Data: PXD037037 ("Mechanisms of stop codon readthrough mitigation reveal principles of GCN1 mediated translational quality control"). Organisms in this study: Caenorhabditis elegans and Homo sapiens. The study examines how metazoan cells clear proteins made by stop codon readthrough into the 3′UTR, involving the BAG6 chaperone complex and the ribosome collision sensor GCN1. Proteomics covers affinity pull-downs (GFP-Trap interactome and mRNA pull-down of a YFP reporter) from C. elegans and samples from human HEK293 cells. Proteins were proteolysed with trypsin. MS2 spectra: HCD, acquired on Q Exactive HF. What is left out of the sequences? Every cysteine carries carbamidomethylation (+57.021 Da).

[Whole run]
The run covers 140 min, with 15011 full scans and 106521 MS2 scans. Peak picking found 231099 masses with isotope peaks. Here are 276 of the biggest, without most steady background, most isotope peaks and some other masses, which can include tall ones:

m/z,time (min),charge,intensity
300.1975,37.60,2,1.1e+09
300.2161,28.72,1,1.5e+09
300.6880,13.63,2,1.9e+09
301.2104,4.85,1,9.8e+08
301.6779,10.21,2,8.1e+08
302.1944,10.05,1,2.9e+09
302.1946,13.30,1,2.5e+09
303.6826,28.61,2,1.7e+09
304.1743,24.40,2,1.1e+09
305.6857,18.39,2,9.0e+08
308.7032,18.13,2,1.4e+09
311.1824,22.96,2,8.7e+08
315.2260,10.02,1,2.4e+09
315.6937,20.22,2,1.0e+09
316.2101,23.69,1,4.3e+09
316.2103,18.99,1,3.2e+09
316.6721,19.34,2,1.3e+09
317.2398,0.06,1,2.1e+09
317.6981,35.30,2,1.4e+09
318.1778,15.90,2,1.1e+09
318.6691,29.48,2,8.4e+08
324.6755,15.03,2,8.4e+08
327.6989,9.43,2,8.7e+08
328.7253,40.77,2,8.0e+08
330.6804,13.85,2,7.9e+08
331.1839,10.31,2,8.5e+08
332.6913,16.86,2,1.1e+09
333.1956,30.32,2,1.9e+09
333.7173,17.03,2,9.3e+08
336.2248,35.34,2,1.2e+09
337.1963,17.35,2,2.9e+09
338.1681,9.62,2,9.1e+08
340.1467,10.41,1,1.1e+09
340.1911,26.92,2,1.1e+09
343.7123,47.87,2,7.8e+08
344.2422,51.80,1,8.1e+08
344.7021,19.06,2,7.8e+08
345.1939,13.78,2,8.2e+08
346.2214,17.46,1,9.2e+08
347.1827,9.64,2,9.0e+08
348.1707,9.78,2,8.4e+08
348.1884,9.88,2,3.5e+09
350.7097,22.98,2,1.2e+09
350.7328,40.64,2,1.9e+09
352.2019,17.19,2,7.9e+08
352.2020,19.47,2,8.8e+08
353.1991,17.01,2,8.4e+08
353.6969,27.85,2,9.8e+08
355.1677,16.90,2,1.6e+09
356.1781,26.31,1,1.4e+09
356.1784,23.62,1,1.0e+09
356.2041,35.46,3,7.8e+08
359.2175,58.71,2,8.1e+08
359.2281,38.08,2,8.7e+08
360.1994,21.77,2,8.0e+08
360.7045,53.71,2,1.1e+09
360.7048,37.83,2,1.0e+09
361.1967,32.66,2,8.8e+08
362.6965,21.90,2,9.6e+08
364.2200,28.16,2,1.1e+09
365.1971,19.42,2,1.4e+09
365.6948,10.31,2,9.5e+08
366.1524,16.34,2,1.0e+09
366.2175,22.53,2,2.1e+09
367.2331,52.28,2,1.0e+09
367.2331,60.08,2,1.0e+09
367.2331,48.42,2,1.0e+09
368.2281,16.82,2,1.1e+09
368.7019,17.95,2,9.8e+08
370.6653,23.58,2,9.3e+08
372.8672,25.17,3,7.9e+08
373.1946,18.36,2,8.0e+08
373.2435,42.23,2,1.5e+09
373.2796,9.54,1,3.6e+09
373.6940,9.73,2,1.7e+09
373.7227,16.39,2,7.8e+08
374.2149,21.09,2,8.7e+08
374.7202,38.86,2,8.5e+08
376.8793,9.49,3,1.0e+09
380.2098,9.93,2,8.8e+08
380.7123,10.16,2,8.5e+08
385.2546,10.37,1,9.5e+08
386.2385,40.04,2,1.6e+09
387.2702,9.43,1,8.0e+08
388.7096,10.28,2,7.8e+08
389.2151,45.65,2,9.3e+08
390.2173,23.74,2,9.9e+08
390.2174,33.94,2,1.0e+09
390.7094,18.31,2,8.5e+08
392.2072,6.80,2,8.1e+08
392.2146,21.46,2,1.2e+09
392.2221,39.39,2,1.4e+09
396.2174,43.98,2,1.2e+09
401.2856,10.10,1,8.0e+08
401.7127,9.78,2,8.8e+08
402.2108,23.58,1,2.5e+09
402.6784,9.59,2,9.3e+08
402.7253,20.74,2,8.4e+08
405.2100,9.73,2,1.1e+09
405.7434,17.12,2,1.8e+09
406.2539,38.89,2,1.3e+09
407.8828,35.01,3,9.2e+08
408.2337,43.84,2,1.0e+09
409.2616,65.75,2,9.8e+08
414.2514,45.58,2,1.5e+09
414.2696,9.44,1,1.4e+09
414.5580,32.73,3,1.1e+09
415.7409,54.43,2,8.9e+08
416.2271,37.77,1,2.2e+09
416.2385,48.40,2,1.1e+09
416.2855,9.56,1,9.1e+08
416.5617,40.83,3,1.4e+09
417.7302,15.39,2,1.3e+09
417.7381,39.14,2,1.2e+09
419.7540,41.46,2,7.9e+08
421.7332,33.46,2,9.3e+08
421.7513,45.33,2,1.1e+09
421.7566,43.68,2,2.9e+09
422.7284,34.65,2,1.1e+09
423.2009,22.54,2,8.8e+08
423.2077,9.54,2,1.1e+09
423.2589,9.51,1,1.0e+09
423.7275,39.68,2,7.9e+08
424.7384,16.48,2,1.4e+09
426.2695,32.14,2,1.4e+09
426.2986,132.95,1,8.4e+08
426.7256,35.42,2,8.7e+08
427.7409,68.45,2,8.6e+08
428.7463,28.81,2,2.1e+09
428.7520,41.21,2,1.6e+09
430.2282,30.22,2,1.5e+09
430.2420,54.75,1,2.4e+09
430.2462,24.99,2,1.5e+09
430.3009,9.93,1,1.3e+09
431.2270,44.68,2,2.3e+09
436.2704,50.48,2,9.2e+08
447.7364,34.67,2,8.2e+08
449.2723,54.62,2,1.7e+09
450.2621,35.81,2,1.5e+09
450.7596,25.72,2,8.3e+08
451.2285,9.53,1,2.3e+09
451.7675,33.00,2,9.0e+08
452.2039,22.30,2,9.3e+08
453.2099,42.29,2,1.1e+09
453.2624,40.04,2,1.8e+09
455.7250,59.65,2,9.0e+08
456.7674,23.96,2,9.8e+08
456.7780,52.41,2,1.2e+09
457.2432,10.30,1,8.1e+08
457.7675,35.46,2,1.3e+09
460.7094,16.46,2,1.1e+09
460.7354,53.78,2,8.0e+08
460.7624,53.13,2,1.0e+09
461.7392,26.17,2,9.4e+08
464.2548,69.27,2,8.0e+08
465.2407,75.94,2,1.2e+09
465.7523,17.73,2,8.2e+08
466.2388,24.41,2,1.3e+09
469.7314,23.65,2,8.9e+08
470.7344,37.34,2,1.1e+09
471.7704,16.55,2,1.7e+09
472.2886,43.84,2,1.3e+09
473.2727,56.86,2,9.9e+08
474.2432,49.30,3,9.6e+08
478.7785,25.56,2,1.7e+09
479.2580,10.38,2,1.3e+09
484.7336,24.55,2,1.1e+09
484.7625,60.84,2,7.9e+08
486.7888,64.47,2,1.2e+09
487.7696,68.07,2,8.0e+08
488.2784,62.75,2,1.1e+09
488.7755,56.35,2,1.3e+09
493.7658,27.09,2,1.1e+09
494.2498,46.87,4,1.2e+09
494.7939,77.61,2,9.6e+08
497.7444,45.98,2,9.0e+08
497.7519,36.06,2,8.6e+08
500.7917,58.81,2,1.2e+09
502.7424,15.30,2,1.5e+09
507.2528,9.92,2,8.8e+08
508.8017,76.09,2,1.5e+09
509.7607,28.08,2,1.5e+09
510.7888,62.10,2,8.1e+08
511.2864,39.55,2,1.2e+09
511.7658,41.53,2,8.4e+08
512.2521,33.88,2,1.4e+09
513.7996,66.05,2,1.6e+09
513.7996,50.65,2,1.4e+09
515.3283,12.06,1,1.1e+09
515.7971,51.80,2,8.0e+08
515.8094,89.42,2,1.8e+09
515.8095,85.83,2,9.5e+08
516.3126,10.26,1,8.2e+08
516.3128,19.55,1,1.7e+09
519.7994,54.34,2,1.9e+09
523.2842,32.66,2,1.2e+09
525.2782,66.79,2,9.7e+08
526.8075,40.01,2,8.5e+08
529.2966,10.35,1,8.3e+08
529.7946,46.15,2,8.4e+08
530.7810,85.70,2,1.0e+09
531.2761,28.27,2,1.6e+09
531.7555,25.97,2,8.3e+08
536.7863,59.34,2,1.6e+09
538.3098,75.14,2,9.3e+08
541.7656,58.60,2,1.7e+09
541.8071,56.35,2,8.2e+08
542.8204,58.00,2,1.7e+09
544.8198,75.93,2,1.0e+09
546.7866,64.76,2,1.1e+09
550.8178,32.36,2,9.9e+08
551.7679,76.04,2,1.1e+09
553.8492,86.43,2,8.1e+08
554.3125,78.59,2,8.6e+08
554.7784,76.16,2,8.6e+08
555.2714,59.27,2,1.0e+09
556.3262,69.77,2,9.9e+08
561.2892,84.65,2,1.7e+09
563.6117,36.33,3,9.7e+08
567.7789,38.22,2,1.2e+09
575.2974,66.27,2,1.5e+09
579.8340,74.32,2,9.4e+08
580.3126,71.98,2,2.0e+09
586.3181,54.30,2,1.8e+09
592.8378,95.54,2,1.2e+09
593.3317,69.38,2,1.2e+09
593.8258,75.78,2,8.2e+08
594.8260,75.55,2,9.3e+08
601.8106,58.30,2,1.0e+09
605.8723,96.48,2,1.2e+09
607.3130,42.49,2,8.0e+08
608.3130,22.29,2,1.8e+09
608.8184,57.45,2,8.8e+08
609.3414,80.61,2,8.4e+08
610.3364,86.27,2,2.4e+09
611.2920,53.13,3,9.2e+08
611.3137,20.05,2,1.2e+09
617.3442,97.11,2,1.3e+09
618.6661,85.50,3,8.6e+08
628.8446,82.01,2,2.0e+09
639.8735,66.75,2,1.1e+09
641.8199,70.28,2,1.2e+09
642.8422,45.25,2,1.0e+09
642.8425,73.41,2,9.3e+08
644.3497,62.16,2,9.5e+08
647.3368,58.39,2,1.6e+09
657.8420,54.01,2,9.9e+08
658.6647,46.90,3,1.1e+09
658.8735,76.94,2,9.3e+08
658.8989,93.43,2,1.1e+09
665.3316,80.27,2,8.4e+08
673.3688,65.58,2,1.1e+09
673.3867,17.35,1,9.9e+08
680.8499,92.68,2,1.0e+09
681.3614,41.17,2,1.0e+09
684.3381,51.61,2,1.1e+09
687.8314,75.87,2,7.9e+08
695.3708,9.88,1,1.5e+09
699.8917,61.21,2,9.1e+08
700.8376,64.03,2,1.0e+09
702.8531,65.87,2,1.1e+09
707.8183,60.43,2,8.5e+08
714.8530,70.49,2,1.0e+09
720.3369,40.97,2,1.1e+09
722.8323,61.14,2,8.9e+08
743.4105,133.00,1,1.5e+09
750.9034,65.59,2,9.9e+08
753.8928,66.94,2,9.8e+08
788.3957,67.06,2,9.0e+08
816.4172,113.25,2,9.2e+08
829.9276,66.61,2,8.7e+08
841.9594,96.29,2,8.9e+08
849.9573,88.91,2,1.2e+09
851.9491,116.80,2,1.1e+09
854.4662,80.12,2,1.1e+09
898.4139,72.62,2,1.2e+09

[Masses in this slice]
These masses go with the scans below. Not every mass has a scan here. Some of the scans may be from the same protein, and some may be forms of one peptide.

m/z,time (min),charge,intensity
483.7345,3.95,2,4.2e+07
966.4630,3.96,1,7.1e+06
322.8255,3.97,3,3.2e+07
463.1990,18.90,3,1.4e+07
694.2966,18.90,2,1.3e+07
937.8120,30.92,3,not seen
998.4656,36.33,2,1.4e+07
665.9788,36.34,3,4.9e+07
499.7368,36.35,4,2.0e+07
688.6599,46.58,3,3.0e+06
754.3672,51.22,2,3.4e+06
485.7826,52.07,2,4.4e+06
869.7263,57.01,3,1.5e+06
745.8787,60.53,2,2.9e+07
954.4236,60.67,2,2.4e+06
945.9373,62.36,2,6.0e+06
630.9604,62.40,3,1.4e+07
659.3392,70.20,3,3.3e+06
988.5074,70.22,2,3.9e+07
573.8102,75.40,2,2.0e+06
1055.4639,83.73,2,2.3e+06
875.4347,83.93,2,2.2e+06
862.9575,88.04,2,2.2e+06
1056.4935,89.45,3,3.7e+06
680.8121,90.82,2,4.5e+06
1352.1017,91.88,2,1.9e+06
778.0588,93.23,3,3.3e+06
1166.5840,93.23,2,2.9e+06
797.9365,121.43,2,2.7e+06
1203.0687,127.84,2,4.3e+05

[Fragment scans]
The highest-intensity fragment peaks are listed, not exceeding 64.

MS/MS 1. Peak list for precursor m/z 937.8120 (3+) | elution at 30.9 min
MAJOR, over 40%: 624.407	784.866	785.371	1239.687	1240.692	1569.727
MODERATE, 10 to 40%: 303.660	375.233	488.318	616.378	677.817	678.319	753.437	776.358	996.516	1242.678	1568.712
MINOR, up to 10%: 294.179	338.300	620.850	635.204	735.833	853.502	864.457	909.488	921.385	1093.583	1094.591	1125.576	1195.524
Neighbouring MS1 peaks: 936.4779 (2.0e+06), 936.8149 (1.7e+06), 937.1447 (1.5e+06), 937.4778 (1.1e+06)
Putative IDs: no peptide assigned

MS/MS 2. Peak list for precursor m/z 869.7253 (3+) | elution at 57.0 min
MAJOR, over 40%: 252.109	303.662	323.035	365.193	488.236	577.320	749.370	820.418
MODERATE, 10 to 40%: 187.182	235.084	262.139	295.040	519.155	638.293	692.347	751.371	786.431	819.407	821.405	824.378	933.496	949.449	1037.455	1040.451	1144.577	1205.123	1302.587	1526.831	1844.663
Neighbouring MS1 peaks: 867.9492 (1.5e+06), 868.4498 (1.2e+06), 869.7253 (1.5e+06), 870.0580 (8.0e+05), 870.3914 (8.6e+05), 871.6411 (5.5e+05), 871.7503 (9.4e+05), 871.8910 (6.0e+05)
Putative IDs:
#1 NHLSGEICEM[Oxidation]QTEELAGN[Deamidated]SETLK (highly likely, 90%)
Source protein: Pericentriolar material 1 protein (PCM1, Q15154, Homo sapiens)
Peak assignments:
* 577.320 = y5
* 692.347 = y6
* 749.370 = y7
* 820.418 = y8
* 933.496 = y9
* 252.109 = b2
* 365.193 = b3
* 638.293 = b6
* 751.371 = b7
* 1040.451 = b9
* 235.084 = b2-NH3

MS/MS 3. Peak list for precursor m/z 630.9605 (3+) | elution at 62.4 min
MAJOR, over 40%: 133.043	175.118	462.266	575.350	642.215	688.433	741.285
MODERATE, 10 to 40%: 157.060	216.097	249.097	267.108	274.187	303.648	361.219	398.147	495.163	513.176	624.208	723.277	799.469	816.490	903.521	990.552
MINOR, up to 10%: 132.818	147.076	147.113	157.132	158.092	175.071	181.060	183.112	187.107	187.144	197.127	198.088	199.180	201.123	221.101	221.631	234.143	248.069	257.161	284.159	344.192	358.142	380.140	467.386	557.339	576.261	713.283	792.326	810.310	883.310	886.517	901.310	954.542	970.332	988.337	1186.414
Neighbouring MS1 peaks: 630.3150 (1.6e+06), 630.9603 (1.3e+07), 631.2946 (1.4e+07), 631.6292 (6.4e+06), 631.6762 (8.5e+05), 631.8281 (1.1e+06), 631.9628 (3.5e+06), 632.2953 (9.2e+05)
Putative IDs:
#1 EHMDEVCSSQLLTSVR (almost certain, 99%)
Source protein: Pericentriolar material 1 protein (PCM1, Q15154, Homo sapiens)
Peak assignments:
* 175.118 = y1
* 274.187 = y2
* 361.219 = y3
* 462.266 = y4
* 575.350 = y5
* 688.433 = y6
* 816.490 = y7
* 903.521 = y8
* 990.552 = y9
* 267.108 = b2
* 398.147 = b3
* 513.176 = b4
* 642.215 = b5
* 741.285 = b6
* 901.310 = b7
* 988.337 = b8
* 158.092 = y1-NH3
* 257.161 = y2-NH3
* 344.192 = y3-NH3
* 557.339 = y5-H2O
* 799.469 = y7-NH3
* 249.097 = b2-H2O
* 380.140 = b3-H2O
* 495.163 = b4-H2O
* 624.208 = b5-H2O
* 723.277 = b6-H2O
* 883.310 = b7-H2O
* 970.332 = b8-H2O
* 1186.414 = b10-NH3
* 147.076 = int(SS-CO)
* 157.060 = int(SS-H2O)
* 175.071 = int(SS)
* 187.107 = int(SV)
* 198.088 = int(SQ-H2O)
* 216.097 = int(SQ)
* 248.069 = int(CS)
* 133.043 = C(cam) immonium

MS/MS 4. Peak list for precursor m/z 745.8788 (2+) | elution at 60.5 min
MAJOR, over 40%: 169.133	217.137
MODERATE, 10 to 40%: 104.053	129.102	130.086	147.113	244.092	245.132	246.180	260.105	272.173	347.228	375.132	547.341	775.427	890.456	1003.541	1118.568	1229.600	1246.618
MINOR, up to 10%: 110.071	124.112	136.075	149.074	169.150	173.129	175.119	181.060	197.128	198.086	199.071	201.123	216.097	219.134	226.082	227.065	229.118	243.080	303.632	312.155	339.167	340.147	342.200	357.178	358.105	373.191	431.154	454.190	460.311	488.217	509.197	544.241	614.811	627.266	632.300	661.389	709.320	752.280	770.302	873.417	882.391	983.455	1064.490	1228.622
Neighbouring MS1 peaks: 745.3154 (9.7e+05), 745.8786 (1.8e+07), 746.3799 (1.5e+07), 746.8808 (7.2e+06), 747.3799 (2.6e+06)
Putative IDs:
#1 LMQDLDNNSITVK (almost certain, 99%)
Source protein: Pericentriolar material 1 protein (PCM1, Q15154, Homo sapiens)
Peak assignments:
* 147.113 = y1
* 246.180 = y2
* 347.228 = y3
* 460.311 = y4
* 547.341 = y5
* 661.389 = y6
* 775.427 = y7
* 890.456 = y8
* 1003.541 = y9
* 1118.568 = y10
* 1246.618 = y11
* 245.132 = b2
* 373.191 = b3
* 488.217 = b4
* 129.102 = y1-H2O
* 130.086 = y1-NH3
* 1228.622 = y11-H2O
* 1229.600 = y11-NH3
* 614.811 = y11-H2O(2+)
* 217.137 = a2
* 173.129 = int(SI-CO)
* 201.123 = int(SI)
* 216.097 = int(QD-CO)
* 229.118 = int(DL)
* 244.092 = int(QD)
* 260.105 = int(MQ)
* 357.178 = int(QDL)
* 375.132 = int(MQD)
* 431.154 = int(DNNS)
* 104.053 = M immonium

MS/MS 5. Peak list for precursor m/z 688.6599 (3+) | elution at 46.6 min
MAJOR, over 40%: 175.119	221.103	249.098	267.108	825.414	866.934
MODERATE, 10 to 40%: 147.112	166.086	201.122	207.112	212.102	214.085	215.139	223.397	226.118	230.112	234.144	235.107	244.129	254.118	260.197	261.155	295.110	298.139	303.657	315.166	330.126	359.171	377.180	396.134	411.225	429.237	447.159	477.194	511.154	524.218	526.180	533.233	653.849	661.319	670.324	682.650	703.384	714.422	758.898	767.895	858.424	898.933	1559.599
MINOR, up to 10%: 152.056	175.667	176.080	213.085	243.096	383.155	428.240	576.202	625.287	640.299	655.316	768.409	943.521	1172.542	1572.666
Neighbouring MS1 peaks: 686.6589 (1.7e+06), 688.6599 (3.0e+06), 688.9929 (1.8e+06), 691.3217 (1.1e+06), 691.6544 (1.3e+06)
Putative IDs:
#1 EHM[Oxidation]DEVCSSQLLTSVRR as its M+1 isotope (highly likely, 90%)
Source protein: Pericentriolar material 1 protein (PCM1, Q15154, Homo sapiens)
Peak assignments:
* 175.119 = y1
* 653.849 = y11(2+)
* 703.384 = y12(2+)
* 767.895 = y13(2+)
* 825.414 = y14(2+)
* 898.933 = y15(2+)
* 267.108 = b2
* 714.422 = y6-NH3
* 758.898 = y13-H2O(2+)
* 866.934 = y15-CH4SO(2+)
* 249.098 = b2-H2O
* 396.134 = b3-H2O
* 511.154 = b4-H2O
* 682.650 = precursor-NH3(3+)

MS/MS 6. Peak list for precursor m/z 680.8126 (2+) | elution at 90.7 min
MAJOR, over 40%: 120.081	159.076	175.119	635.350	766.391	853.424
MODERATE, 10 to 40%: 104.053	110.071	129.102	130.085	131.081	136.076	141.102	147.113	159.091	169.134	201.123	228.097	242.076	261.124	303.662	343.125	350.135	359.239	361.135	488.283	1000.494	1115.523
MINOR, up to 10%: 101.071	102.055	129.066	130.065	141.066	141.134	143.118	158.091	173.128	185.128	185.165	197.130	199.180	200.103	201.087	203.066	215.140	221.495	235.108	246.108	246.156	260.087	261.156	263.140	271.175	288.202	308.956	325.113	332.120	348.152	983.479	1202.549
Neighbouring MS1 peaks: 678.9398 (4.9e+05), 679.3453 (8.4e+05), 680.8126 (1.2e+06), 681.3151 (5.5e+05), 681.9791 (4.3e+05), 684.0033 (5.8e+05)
Putative IDs:
#1 TGSDFSMFEALR (almost certain, 99%)
Source protein: Pericentriolar material 1 protein (PCM1, Q15154, Homo sapiens)
Peak assignments:
* 175.119 = y1
* 288.202 = y2
* 359.239 = y3
* 488.283 = y4
* 635.350 = y5
* 766.391 = y6
* 853.424 = y7
* 1000.494 = y8
* 1115.523 = y9
* 1202.549 = y10
* 159.076 = b2
* 246.108 = b3
* 361.135 = b4
* 158.091 = y1-NH3
* 271.175 = y2-NH3
* 141.066 = b2-H2O
* 228.097 = b3-H2O
* 343.125 = b4-H2O
* 131.081 = a2
* 185.128 = int(AL)
* 201.087 = int(EA)
* 203.066 = int(SD)
* 235.108 = int(FS)
* 242.076 = int(GSD-H2O)
* 260.087 = int(GSD)
* 350.135 = int(SDF)
* 102.055 = E immonium
* 104.053 = M immonium
* 120.081 = F immonium

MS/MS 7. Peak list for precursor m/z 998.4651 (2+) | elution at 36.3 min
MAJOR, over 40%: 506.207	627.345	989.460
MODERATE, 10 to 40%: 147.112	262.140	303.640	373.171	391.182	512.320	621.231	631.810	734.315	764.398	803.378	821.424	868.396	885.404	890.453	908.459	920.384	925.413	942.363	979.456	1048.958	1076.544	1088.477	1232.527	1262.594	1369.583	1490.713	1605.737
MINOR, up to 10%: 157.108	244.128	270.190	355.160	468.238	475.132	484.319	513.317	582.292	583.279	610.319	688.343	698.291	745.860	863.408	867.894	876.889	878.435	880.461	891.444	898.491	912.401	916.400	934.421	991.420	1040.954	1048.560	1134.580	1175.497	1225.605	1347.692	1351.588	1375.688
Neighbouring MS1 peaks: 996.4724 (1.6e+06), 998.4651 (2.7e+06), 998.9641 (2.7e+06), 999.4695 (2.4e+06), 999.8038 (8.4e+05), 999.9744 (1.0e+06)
Putative IDs:
#1 RILEDHGSPAGEIDDEDK (almost certain, 99%)
Source protein: Pericentriolar material 1 protein (PCM1, Q15154, Homo sapiens)
Peak assignments:
* 147.112 = y1
* 262.140 = y2
* 391.182 = y3
* 506.207 = y4
* 621.231 = y5
* 734.315 = y6
* 920.384 = y8
* 991.420 = y9
* 1088.477 = y10
* 1175.497 = y11
* 1232.527 = y12
* 1369.583 = y13
* 270.190 = b2
* 512.320 = b4
* 627.345 = b5
* 764.398 = b6
* 821.424 = b7
* 908.459 = b8
* 1076.544 = b10
* 1262.594 = b12
* 631.810 = b12(2+)
* 1375.688 = b13
* 688.343 = b13(2+)
* 1490.713 = b14
* 745.860 = b14(2+)
* 1605.737 = b15
* 803.378 = b15(2+)
* 867.894 = b16(2+)
* 925.413 = b17(2+)
* 244.128 = y2-H2O
* 373.171 = y3-H2O
* 1351.588 = y13-H2O
* 610.319 = b5-NH3
* 890.453 = b8-H2O
* 891.444 = b8-NH3
* 916.400 = b17-H2O(2+)
* 484.319 = a4
* 880.461 = a8
* 1347.692 = a13
* 989.460 = precursor-H2O(2+)
* 355.160 = int(PAGE)
* 475.132 = int(DDED)
* 868.396 = b16(2+) 13C

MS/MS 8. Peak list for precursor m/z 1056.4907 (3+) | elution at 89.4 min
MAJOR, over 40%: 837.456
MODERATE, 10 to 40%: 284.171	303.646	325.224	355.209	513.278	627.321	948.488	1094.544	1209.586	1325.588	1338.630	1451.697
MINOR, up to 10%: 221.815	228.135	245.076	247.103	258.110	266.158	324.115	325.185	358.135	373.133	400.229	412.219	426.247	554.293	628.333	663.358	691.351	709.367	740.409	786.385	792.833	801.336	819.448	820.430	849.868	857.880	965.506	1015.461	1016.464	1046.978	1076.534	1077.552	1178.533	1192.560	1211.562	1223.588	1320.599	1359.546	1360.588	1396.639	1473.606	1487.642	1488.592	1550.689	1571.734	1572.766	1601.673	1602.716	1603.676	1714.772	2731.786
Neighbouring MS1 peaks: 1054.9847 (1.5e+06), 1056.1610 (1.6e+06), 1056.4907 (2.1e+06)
Putative IDs:
#1 DQNNCPVKPCYLNILEDEQPLNSAAHK (highly likely, 90%)
Source protein: Pericentriolar material 1 protein (PCM1, Q15154, Homo sapiens)
Peak assignments:
* 284.171 = y2
* 355.209 = y3
* 426.247 = y4
* 513.278 = y5
* 627.321 = y6
* 740.409 = y7
* 837.456 = y8
* 965.506 = y9
* 1094.544 = y10
* 1209.586 = y11
* 1338.630 = y12
* 1451.697 = y13
* 358.135 = b3
* 266.158 = y2-H2O
* 819.448 = y8-H2O
* 820.430 = y8-NH3
* 948.488 = y9-NH3
* 1076.534 = y10-H2O
* 1192.560 = y11-NH3
* 1359.546 = b11-NH3
* 228.135 = int(LN)
* 245.076 = int(ED)
* 258.110 = int(EQ)
* 325.185 = int(PLN)
* 325.224 = int(PVK)
* 373.133 = int(DEQ)
* 412.219 = int(PLNS)
* 554.293 = int(PLNSAA)

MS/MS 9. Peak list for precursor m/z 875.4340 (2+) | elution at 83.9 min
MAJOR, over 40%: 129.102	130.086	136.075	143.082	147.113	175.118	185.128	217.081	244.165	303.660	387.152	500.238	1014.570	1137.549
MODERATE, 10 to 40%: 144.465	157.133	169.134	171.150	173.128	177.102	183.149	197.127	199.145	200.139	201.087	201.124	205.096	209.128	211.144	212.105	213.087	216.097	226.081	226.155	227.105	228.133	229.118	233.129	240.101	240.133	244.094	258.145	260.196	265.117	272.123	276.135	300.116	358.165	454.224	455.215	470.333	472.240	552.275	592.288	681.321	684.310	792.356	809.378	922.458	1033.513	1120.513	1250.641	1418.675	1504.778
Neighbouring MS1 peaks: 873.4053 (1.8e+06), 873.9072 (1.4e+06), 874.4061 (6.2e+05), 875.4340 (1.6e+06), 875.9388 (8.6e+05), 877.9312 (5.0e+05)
Putative IDs:
#1 AAEDLLSQIQENYQK (almost certain, 99%)
Source protein: Laminin subunit alpha-1 (LAMA1, P25391, Homo sapiens)
Peak assignments:
* 147.113 = y1
* 552.275 = y4
* 681.321 = y5
* 809.378 = y6
* 922.458 = y7
* 1137.549 = y9
* 1250.641 = y10
* 143.082 = b2
* 272.123 = b3
* 387.152 = b4
* 500.238 = b5
* 129.102 = y1-H2O
* 130.086 = y1-NH3
* 258.145 = y2-NH3
* 792.356 = y6-NH3
* 1120.513 = y9-NH3
* 472.240 = a5
* 136.075 = Y immonium

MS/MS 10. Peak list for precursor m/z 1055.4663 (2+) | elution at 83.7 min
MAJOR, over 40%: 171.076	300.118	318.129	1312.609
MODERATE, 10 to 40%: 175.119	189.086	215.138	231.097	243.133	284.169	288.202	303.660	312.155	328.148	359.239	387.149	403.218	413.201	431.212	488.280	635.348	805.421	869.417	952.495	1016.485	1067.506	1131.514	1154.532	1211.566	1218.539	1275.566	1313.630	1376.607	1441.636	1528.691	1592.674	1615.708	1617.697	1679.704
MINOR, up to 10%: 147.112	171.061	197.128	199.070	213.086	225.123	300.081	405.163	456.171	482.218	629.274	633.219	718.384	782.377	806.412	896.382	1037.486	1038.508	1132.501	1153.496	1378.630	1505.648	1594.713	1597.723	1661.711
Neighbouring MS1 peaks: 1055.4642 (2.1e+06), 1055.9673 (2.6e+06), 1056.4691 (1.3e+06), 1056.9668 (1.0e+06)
Relative to scan 6, the neutral mass is about 749.31 Da heavier. Recurring here: that scan's y1, y2, y3, y4 and y5.
Putative IDs:
#1 STEISSETGSDFSM[Oxidation]FEALR (almost certain, 99%)
Source protein: Pericentriolar material 1 protein (PCM1, Q15154, Homo sapiens)
Peak assignments:
* 175.119 = y1
* 288.202 = y2
* 359.239 = y3
* 488.280 = y4
* 635.348 = y5
* 782.377 = y6
* 869.417 = y7
* 1016.485 = y8
* 1131.514 = y9
* 1218.539 = y10
* 1275.566 = y11
* 1376.607 = y12
* 1505.648 = y13
* 1592.674 = y14
* 1679.704 = y15
* 189.086 = b2
* 318.129 = b3
* 431.212 = b4
* 718.384 = y6-CH4SO
* 805.421 = y7-CH4SO
* 1067.506 = y9-CH4SO
* 1211.566 = y11-CH4SO
* 629.274 = y11-H2O(2+)
* 1312.609 = y12-CH4SO
* 1528.691 = y14-CH4SO
* 1615.708 = y15-CH4SO
* 1661.711 = y15-H2O
* 171.076 = b2-H2O
* 300.118 = b3-H2O
* 413.201 = b4-H2O
* 403.218 = a4
* 213.086 = int(TE-H2O)
* 215.138 = int(EI-CO)
* 225.123 = int(EI-H2O)
* 231.097 = int(TE)
* 243.133 = int(EI)
* 405.163 = int(SSET)

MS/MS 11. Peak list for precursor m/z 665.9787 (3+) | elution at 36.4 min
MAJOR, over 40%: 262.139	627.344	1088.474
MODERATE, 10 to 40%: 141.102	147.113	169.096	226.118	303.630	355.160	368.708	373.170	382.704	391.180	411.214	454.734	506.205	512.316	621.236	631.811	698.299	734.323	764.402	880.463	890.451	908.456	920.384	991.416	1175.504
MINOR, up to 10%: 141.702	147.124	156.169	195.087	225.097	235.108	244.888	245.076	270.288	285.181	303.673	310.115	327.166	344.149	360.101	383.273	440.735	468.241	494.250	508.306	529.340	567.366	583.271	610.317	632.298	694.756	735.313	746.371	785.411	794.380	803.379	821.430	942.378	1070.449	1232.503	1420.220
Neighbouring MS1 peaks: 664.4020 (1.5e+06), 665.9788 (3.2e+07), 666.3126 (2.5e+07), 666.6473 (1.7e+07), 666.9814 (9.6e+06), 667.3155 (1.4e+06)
Same neutral mass as scan 7, at another charge and at about the same time. The peaks in common include that scan's y3, y4, y5, y6, y8, y9, y10 and y11.
Putative IDs:
#1 RILEDHGSPAGEIDDEDK (almost certain, 99%)
Source protein: Pericentriolar material 1 protein (PCM1, Q15154, Homo sapiens)
Peak assignments:
* 147.113 = y1
* 262.139 = y2
* 391.180 = y3
* 506.205 = y4
* 621.236 = y5
* 734.323 = y6
* 920.384 = y8
* 991.416 = y9
* 1088.474 = y10
* 1175.504 = y11
* 383.273 = b3
* 512.316 = b4
* 627.344 = b5
* 764.402 = b6
* 382.704 = b6(2+)
* 821.430 = b7
* 411.214 = b7(2+)
* 908.456 = b8
* 454.734 = b8(2+)
* 631.811 = b12(2+)
* 803.379 = b15(2+)
* 373.170 = y3-H2O
* 1070.449 = y10-H2O
* 610.317 = b5-NH3
* 890.451 = b8-H2O
* 494.250 = b9-H2O(2+)
* 794.380 = b15-H2O(2+)
* 880.463 = a8
* 141.102 = int(PA-CO)
* 169.096 = int(PA)
* 195.087 = int(HG)
* 226.118 = int(PAG)
* 245.076 = int(ED)
* 310.115 = int(DHG)
* 355.160 = int(PAGE)
* 360.101 = int(DDE)
* 468.241 = int(PAGEI)
* 583.271 = int(PAGEID)

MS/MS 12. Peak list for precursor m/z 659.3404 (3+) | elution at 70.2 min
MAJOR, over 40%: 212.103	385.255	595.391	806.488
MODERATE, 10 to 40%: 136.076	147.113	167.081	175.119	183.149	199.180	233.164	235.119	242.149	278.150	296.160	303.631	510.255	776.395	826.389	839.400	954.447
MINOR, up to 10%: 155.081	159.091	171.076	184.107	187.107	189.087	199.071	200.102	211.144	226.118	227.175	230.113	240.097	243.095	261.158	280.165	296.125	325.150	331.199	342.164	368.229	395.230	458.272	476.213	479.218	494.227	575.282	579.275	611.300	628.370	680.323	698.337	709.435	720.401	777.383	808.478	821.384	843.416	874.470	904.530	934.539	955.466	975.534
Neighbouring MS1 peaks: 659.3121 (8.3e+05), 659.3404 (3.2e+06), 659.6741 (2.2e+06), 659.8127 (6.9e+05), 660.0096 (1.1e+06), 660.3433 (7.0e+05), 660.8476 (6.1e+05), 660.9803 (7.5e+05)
Putative IDs:
#1 ESPPTVDSTQQPNPLPLR (highly likely, 90%)
Source protein: Pericentriolar material 1 protein (PCM1, Q15154, Homo sapiens)
Peak assignments:
* 175.119 = y1
* 385.255 = y3
* 595.391 = y5
* 709.435 = y6
* 806.488 = y7
* 934.539 = y8
* 611.300 = b6
* 368.229 = y3-NH3
* 395.230 = y7-NH3(2+)
* 199.071 = b2-H2O
* 296.125 = b3-H2O
* 494.227 = b5-H2O
* 189.087 = a2
* 278.150 = int(PPT-H2O)
* 296.160 = int(PPT)
* 510.255 = int(PPTVD)

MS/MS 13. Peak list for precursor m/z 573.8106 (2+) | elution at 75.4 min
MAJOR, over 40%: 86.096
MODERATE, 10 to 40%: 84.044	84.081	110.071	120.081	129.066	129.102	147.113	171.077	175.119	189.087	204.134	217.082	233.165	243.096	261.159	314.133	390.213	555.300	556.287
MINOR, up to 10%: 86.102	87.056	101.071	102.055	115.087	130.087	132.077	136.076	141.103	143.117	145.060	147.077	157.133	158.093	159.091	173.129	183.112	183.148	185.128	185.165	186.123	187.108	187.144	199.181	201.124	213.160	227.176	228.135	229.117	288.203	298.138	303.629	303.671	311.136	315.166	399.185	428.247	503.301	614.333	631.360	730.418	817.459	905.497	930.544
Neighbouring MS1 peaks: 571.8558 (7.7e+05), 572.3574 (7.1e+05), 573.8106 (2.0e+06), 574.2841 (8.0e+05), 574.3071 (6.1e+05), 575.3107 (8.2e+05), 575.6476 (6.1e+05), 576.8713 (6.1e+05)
Putative IDs:
#1 TDLSVQIWGK (almost certain, 99%)
Source protein: Ribitol-5-phosphate xylosyltransferase 1 (RXYLT1, Q9Y2B1, Homo sapiens)
Peak assignments:
* 147.113 = y1
* 204.134 = y2
* 390.213 = y3
* 503.301 = y4
* 631.360 = y5
* 730.418 = y6
* 817.459 = y7
* 930.544 = y8
* 217.082 = b2
* 129.102 = y1-H2O
* 130.087 = y1-NH3
* 186.123 = y2-H2O
* 187.108 = y2-NH3
* 614.333 = y5-NH3
* 399.185 = b4-H2O
* 189.087 = a2
* 315.166 = int(SVQ)
* 428.247 = int(LSVQ)
* 84.044 = Q-NH3 immonium
* 84.081 = K-NH3 immonium
* 86.096 = L/I immonium
* 101.071 = Q immonium
* 159.091 = W immonium

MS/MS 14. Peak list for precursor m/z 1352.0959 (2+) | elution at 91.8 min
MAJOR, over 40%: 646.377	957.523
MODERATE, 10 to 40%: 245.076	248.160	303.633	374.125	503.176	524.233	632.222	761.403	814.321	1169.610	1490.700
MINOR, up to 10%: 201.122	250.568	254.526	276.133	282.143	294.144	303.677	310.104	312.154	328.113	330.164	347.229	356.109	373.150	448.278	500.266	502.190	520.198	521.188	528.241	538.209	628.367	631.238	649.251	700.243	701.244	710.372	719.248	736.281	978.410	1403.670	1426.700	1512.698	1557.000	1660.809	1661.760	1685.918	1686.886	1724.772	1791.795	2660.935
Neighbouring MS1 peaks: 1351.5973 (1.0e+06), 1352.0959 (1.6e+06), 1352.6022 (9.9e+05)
Putative IDs:
#1 QFDEESLESFSSM[Oxidation]PDPVDPTTVTK as its M+1 isotope (almost certain, 99%)
Source protein: Pericentriolar material 1 protein (PCM1, Q15154, Homo sapiens)
Peak assignments:
* 248.160 = y2
* 347.229 = y3
* 448.278 = y4
* 646.377 = y6
* 761.403 = y7
* 957.523 = y9
* 1169.610 = y11
* 1403.670 = y13
* 1490.700 = y14
* 1724.772 = y16
* 276.133 = b2
* 520.198 = b4
* 649.251 = b5
* 736.281 = b6
* 978.410 = b8
* 628.367 = y6-H2O
* 1426.700 = y14-CH4SO
* 1660.809 = y16-CH4SO
* 373.150 = b3-H2O
* 502.190 = b4-H2O
* 503.176 = b4-NH3
* 631.238 = b5-H2O
* 632.222 = b5-NH3
* 719.248 = b6-NH3
* 201.122 = int(SL)
* 245.076 = int(DE)
* 312.154 = int(DPV)
* 330.164 = int(ESL)
* 521.188 = int(FDEE)
* 524.233 = int(PDPVD)

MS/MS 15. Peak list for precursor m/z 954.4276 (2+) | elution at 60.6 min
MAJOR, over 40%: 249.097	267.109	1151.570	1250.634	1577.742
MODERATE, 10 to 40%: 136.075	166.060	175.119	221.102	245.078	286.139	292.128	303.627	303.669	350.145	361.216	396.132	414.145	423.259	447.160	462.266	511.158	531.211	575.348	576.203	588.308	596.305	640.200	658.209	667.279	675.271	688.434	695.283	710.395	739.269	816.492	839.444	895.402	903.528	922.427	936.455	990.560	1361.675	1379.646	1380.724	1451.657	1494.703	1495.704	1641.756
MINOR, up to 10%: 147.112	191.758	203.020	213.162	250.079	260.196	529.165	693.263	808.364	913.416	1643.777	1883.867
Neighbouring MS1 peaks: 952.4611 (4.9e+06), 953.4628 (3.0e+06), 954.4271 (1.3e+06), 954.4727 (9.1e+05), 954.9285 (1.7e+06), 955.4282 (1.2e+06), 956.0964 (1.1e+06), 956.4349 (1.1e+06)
Putative IDs: no reliable match

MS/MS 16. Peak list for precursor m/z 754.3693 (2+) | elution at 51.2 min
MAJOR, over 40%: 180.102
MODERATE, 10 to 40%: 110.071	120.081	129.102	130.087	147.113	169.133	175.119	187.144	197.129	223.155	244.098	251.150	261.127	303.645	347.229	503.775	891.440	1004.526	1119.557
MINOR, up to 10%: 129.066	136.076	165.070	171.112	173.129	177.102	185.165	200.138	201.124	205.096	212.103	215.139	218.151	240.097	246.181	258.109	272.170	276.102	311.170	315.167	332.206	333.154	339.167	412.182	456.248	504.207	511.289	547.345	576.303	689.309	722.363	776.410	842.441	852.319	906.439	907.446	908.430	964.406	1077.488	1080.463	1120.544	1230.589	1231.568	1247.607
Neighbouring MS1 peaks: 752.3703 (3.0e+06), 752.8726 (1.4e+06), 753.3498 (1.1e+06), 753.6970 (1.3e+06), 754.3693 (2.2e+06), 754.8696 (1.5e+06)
Relative to scan 4, this peptide measures about 16.98 Da heavier. Shared peaks include that scan's y1, y2, y3 and y5.
Putative IDs:
#1 LM[Oxidation]QDLDNN[Deamidated]SITVK (about even, 60%)
#2 LM[Oxidation]QDLDN[Deamidated]NSITVK (about even, 40%)
The fragments leave the site open.
Source protein: Pericentriolar material 1 protein (PCM1, Q15154, Homo sapiens)
Peak assignments for the leading candidate:
* 147.113 = y1
* 246.181 = y2
* 347.229 = y3
* 547.345 = y5
* 776.410 = y7
* 891.440 = y8
* 1004.526 = y9
* 1119.557 = y10
* 1247.607 = y11
* 261.127 = b2
* 504.207 = b4
* 129.102 = y1-H2O
* 130.087 = y1-NH3
* 1230.589 = y11-NH3
* 689.309 = y12-NH3(2+)
* 197.129 = b2-CH4SO

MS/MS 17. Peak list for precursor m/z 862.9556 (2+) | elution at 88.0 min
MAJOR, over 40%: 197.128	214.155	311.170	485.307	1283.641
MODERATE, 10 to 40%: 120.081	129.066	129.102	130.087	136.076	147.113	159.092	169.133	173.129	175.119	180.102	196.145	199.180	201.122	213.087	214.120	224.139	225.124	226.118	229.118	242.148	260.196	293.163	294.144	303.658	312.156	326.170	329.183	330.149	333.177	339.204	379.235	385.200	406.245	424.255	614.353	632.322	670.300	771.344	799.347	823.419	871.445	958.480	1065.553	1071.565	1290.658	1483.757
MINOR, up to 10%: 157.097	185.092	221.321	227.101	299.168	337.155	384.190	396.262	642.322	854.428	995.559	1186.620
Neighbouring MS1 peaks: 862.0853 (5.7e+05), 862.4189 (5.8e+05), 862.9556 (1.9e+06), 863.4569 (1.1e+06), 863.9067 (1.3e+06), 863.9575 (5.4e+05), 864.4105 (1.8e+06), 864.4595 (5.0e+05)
Putative IDs:
#1 QISLPDLSQEEPQLK (almost certain, 99%)
Source protein: Mitochondrial fission regulator 1 (MTFR1, Q15390, Homo sapiens)
Peak assignments:
* 147.113 = y1
* 260.196 = y2
* 485.307 = y4
* 614.353 = y5
* 871.445 = y7
* 958.480 = y8
* 1071.565 = y9
* 1283.641 = y11
* 642.322 = y11(2+)
* 1483.757 = y13
* 242.148 = b2
* 329.183 = b3
* 129.102 = y1-H2O
* 130.087 = y1-NH3
* 224.139 = b2-H2O
* 225.124 = b2-NH3
* 311.170 = b3-H2O
* 312.156 = b3-NH3
* 424.255 = b4-H2O
* 214.155 = a2
* 854.428 = precursor-NH3(2+)
* 173.129 = int(IS-CO)
* 185.092 = int(PD-CO)
* 201.122 = int(IS)
* 213.087 = int(PD)
* 226.118 = int(PQ)
* 227.101 = int(EP)
* 229.118 = int(DL)
* 326.170 = int(LPD)
* 339.204 = int(PQL)
* 670.300 = int(PDLSQE)

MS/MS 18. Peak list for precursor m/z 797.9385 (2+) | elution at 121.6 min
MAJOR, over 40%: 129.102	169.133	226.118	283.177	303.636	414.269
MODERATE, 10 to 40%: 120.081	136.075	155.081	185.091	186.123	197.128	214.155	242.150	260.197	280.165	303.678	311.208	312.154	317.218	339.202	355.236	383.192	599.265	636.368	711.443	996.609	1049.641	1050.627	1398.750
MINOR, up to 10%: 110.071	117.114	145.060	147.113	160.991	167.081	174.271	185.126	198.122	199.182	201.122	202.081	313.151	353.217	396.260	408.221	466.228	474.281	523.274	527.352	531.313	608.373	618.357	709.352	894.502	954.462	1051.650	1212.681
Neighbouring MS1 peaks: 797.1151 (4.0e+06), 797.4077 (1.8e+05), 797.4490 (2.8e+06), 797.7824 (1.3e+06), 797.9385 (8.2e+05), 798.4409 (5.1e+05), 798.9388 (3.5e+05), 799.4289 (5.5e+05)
Putative IDs:
#1 PVDATDPAALIAEALK (highly likely, 90%)
Source protein: Mitochondrial fission regulator 1 (MTFR1, Q15390, Homo sapiens)
Peak assignments:
* 147.113 = y1
* 260.197 = y2
* 531.313 = y5
* 996.609 = y10
* 1212.681 = y12
* 1398.750 = y14
* 197.128 = b2
* 312.154 = b3
* 383.192 = b4
* 599.265 = b6
* 129.102 = y1-H2O
* 466.228 = b5-H2O
* 169.133 = a2
* 353.217 = int(PAAL)

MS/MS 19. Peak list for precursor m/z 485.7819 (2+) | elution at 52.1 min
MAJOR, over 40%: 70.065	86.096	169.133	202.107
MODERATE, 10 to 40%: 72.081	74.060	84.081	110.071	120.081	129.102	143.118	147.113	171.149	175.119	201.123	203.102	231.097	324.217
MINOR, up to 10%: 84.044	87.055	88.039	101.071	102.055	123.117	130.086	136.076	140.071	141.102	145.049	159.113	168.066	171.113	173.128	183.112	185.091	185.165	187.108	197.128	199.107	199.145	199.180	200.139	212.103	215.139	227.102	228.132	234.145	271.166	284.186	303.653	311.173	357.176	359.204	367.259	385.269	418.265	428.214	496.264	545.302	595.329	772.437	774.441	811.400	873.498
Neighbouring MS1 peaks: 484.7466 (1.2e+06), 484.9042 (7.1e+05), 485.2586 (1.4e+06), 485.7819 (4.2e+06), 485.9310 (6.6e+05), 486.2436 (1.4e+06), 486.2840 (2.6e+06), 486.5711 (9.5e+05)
Putative IDs:
#1 PVNLEALSK (about even, 60%)
Source protein: Protein-tyrosine sulfotransferase 2 (TPST2, O60704, Homo sapiens), if the peptide is right
Peak assignments:
* 147.113 = y1
* 234.145 = y2
* 418.265 = y4
* 774.441 = y7
* 873.498 = y8
* 197.128 = b2
* 311.173 = b3
* 129.102 = y1-H2O
* 130.086 = y1-NH3
* 201.123 = y4-NH3(2+)
* 169.133 = a2
* 200.139 = int(NL-CO)
* 228.132 = int(NL)
* 357.176 = int(NLE)
* 428.214 = int(NLEA)
* 70.065 = P immonium
* 72.081 = V immonium
* 84.044 = E-H2O immonium
* 84.081 = K-NH3 immonium
* 86.096 = L/I immonium
* 87.055 = N immonium
* 102.055 = E immonium

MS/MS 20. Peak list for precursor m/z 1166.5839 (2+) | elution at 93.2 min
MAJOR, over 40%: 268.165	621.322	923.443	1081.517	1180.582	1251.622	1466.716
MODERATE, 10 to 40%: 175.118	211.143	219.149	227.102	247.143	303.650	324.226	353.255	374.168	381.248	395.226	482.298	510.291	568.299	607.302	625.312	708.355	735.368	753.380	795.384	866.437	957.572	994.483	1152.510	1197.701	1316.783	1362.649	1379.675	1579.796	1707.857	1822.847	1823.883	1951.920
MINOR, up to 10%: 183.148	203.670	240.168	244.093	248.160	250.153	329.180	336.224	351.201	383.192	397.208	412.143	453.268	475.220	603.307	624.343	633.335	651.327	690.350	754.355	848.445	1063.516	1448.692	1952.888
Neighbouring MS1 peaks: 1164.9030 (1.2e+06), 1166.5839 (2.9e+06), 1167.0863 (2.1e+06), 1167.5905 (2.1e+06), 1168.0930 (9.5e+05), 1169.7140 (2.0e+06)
Putative IDs:
#1 GPLLEDGALSQAVSAGASSPEFTK (almost certain, 99%)
Source protein: Protein FAM98A (FAM98A, Q8NCA5, Homo sapiens)
Peak assignments:
* 248.160 = y2
* 395.226 = y3
* 621.322 = y5
* 708.355 = y6
* 795.384 = y7
* 866.437 = y8
* 923.443 = y9
* 994.483 = y10
* 1081.517 = y11
* 1180.582 = y12
* 1251.622 = y13
* 1379.675 = y14
* 690.350 = y14(2+)
* 1466.716 = y15
* 1579.796 = y16
* 1707.857 = y18
* 1951.920 = y20
* 268.165 = b3
* 381.248 = b4
* 510.291 = b5
* 625.312 = b6
* 753.380 = b8
* 603.307 = y5-H2O
* 1063.516 = y11-H2O
* 1362.649 = y14-NH3
* 1448.692 = y15-H2O
* 250.153 = b3-H2O
* 607.302 = b6-H2O
* 735.368 = b8-H2O
* 848.445 = b9-H2O
* 240.168 = a3
* 353.255 = a4
* 482.298 = a5
* 183.148 = int(PL-CO)
* 211.143 = int(PL)
* 227.102 = int(PE)
* 244.093 = int(DGA)
* 324.226 = int(PLL)
* 329.180 = int(LSQ)
* 374.168 = int(PEF)
* 453.268 = int(PLLE)
* 475.220 = int(PEFT)
* 568.299 = int(PLLED)

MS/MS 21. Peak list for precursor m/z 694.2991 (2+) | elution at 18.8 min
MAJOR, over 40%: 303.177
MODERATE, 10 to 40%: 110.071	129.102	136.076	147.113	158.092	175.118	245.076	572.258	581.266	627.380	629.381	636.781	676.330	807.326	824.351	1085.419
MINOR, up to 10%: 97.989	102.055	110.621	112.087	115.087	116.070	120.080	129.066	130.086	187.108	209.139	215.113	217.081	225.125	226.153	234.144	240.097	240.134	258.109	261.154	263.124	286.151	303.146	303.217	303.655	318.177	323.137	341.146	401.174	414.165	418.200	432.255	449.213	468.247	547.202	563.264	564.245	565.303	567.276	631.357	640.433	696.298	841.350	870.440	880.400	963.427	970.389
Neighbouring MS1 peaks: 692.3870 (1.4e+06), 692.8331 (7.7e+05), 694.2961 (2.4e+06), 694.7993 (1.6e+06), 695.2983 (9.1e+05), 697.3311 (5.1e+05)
Putative IDs:
#1 DEYRQDYDAGR (almost certain, 99%)
Source protein: Nuclear cap-binding protein subunit 2 (NCBP2, P52298, Homo sapiens)
Peak assignments:
* 175.118 = y1
* 303.177 = y3
* 418.200 = y4
* 581.266 = y5
* 696.298 = y6
* 824.351 = y7
* 572.258 = y9(2+)
* 636.781 = y10(2+)
* 245.076 = b2
* 564.245 = b4
* 807.326 = b6
* 970.389 = b7
* 1085.419 = b8
* 158.092 = y1-NH3
* 215.113 = y2-NH3
* 286.151 = y3-NH3
* 401.174 = y4-NH3
* 963.427 = y8-NH3
* 217.081 = a2
* 129.066 = int(AG)
* 449.213 = int(EYR)
* 102.055 = E immonium
* 112.087 = R-NH3 immonium
* 136.076 = Y immonium

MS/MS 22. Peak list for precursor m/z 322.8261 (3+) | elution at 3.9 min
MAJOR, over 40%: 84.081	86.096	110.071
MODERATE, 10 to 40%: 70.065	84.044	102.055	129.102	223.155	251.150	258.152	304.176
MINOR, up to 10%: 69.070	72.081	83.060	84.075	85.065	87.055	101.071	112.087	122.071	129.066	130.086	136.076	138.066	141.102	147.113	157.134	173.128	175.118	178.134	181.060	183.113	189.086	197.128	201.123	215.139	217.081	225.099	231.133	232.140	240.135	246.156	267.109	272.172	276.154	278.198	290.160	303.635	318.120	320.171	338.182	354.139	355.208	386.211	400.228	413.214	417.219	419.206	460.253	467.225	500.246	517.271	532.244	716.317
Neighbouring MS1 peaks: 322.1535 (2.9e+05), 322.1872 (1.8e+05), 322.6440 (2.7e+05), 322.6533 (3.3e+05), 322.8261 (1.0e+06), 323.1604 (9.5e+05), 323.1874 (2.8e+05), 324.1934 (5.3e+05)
Putative IDs:
#1 HISESHEK (almost certain, 99%)
Source protein: Pericentriolar material 1 protein (PCM1, Q15154, Homo sapiens)
Peak assignments:
* 147.113 = y1
* 276.154 = y2
* 413.214 = y3
* 500.246 = y4
* 716.317 = y6
* 251.150 = b2
* 338.182 = b3
* 467.225 = b4
* 129.102 = y1-H2O
* 130.086 = y1-NH3
* 320.171 = b3-H2O
* 223.155 = a2
* 173.128 = int(IS-CO)
* 183.113 = int(IS-H2O)
* 189.086 = int(SE-CO)
* 201.123 = int(IS)
* 217.081 = int(SE)
* 225.099 = int(SH)
* 267.109 = int(HE)
* 354.139 = int(ESH)
* 84.044 = E-H2O immonium
* 84.081 = K-NH3 immonium
* 86.096 = L/I immonium
* 102.055 = E immonium
* 110.071 = H immonium

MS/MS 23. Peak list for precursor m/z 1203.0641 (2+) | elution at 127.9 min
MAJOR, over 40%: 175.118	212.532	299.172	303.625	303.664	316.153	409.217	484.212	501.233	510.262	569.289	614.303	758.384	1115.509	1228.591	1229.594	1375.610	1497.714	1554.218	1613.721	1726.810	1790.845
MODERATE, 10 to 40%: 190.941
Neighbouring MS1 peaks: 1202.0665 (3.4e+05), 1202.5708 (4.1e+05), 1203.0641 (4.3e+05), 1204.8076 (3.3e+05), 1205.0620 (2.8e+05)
Putative IDs:
#1 SDIANILDWM[Oxidation]LNQDFTTAYR as its M+2 isotope (almost certain, 98%)
Source protein: Replication factor C subunit 5 (RFC5, P40937, Homo sapiens)
Peak assignments:
* 175.118 = y1
* 409.217 = y3
* 510.262 = y4
* 758.384 = y6
* 1115.509 = y9
* 1228.591 = y10
* 1375.610 = y11
* 316.153 = b3
* 501.233 = b5
* 614.303 = b6
* 1497.714 = y12-CH4SO
* 484.212 = b5-NH3
* 299.172 = int(IAN)
* 1229.594 = y10 13C

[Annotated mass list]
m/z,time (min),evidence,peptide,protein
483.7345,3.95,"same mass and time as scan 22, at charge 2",HISESHEK,PCM1
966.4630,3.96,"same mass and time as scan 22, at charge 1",HISESHEK,PCM1
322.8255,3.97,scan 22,HISESHEK,PCM1
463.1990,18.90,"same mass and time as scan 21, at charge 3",DEYRQDYDAGR,NCBP2
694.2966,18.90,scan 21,DEYRQDYDAGR,NCBP2
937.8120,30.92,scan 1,unlabelled,-
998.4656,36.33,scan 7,RILEDHGSPAGEIDDEDK,PCM1
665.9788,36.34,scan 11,RILEDHGSPAGEIDDEDK,PCM1
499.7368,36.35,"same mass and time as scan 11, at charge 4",RILEDHGSPAGEIDDEDK,PCM1
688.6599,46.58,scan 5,EHM[Oxidation]DEVCSSQLLTSVRR as its M+1 isotope,PCM1
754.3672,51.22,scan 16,LM[Oxidation]QDLDNN[Deamidated]SITVK (site uncertain),PCM1
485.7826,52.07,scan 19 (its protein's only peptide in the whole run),PVNLEALSK (uncertain),"TPST2, if the peptide is right (rests on one peptide)"
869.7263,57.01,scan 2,NHLSGEICEM[Oxidation]QTEELAGN[Deamidated]SETLK,PCM1
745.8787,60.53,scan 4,LMQDLDNNSITVK,PCM1
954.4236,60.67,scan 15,unlabelled,-
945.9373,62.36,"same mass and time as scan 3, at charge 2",EHMDEVCSSQLLTSVR,PCM1
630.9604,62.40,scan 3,EHMDEVCSSQLLTSVR,PCM1
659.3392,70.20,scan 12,ESPPTVDSTQQPNPLPLR,PCM1
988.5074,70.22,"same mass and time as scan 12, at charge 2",ESPPTVDSTQQPNPLPLR,PCM1
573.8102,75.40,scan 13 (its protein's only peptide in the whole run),TDLSVQIWGK,RXYLT1 (rests on one peptide)
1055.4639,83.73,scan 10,STEISSETGSDFSM[Oxidation]FEALR,PCM1
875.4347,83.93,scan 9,AAEDLLSQIQENYQK,LAMA1
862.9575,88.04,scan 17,QISLPDLSQEEPQLK,MTFR1
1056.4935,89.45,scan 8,DQNNCPVKPCYLNILEDEQPLNSAAHK,PCM1
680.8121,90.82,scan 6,TGSDFSMFEALR,PCM1
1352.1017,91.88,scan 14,QFDEESLESFSSM[Oxidation]PDPVDPTTVTK as its M+1 isotope,PCM1
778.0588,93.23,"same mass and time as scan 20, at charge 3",GPLLEDGALSQAVSAGASSPEFTK,FAM98A
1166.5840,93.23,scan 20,GPLLEDGALSQAVSAGASSPEFTK,FAM98A
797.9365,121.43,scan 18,PVDATDPAALIAEALK,MTFR1
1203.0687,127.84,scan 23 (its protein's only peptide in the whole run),SDIANILDWM[Oxidation]LNQDFTTAYR as its M+2 isotope,RFC5 (rests on one peptide)

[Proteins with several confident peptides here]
- Scans 2, 3, 4, 5, 6, 7, 8, 10, 11, 12, 14, 16 and 22: 11 peptides of Pericentriolar material 1 protein (PCM1, Q15154, Homo sapiens). These scans cover residues 1252-1275, 1364-1382, 1433-1440, 1610-1626, 1689-1701, 1723-1740, 1863-1907 and 1992-2014 of its 2024 residues.
- Scans 17 and 18: 2 peptides of Mitochondrial fission regulator 1 (MTFR1, Q15390, Homo sapiens). These scans cover residues 117-131 and 264-279 of its 333 residues.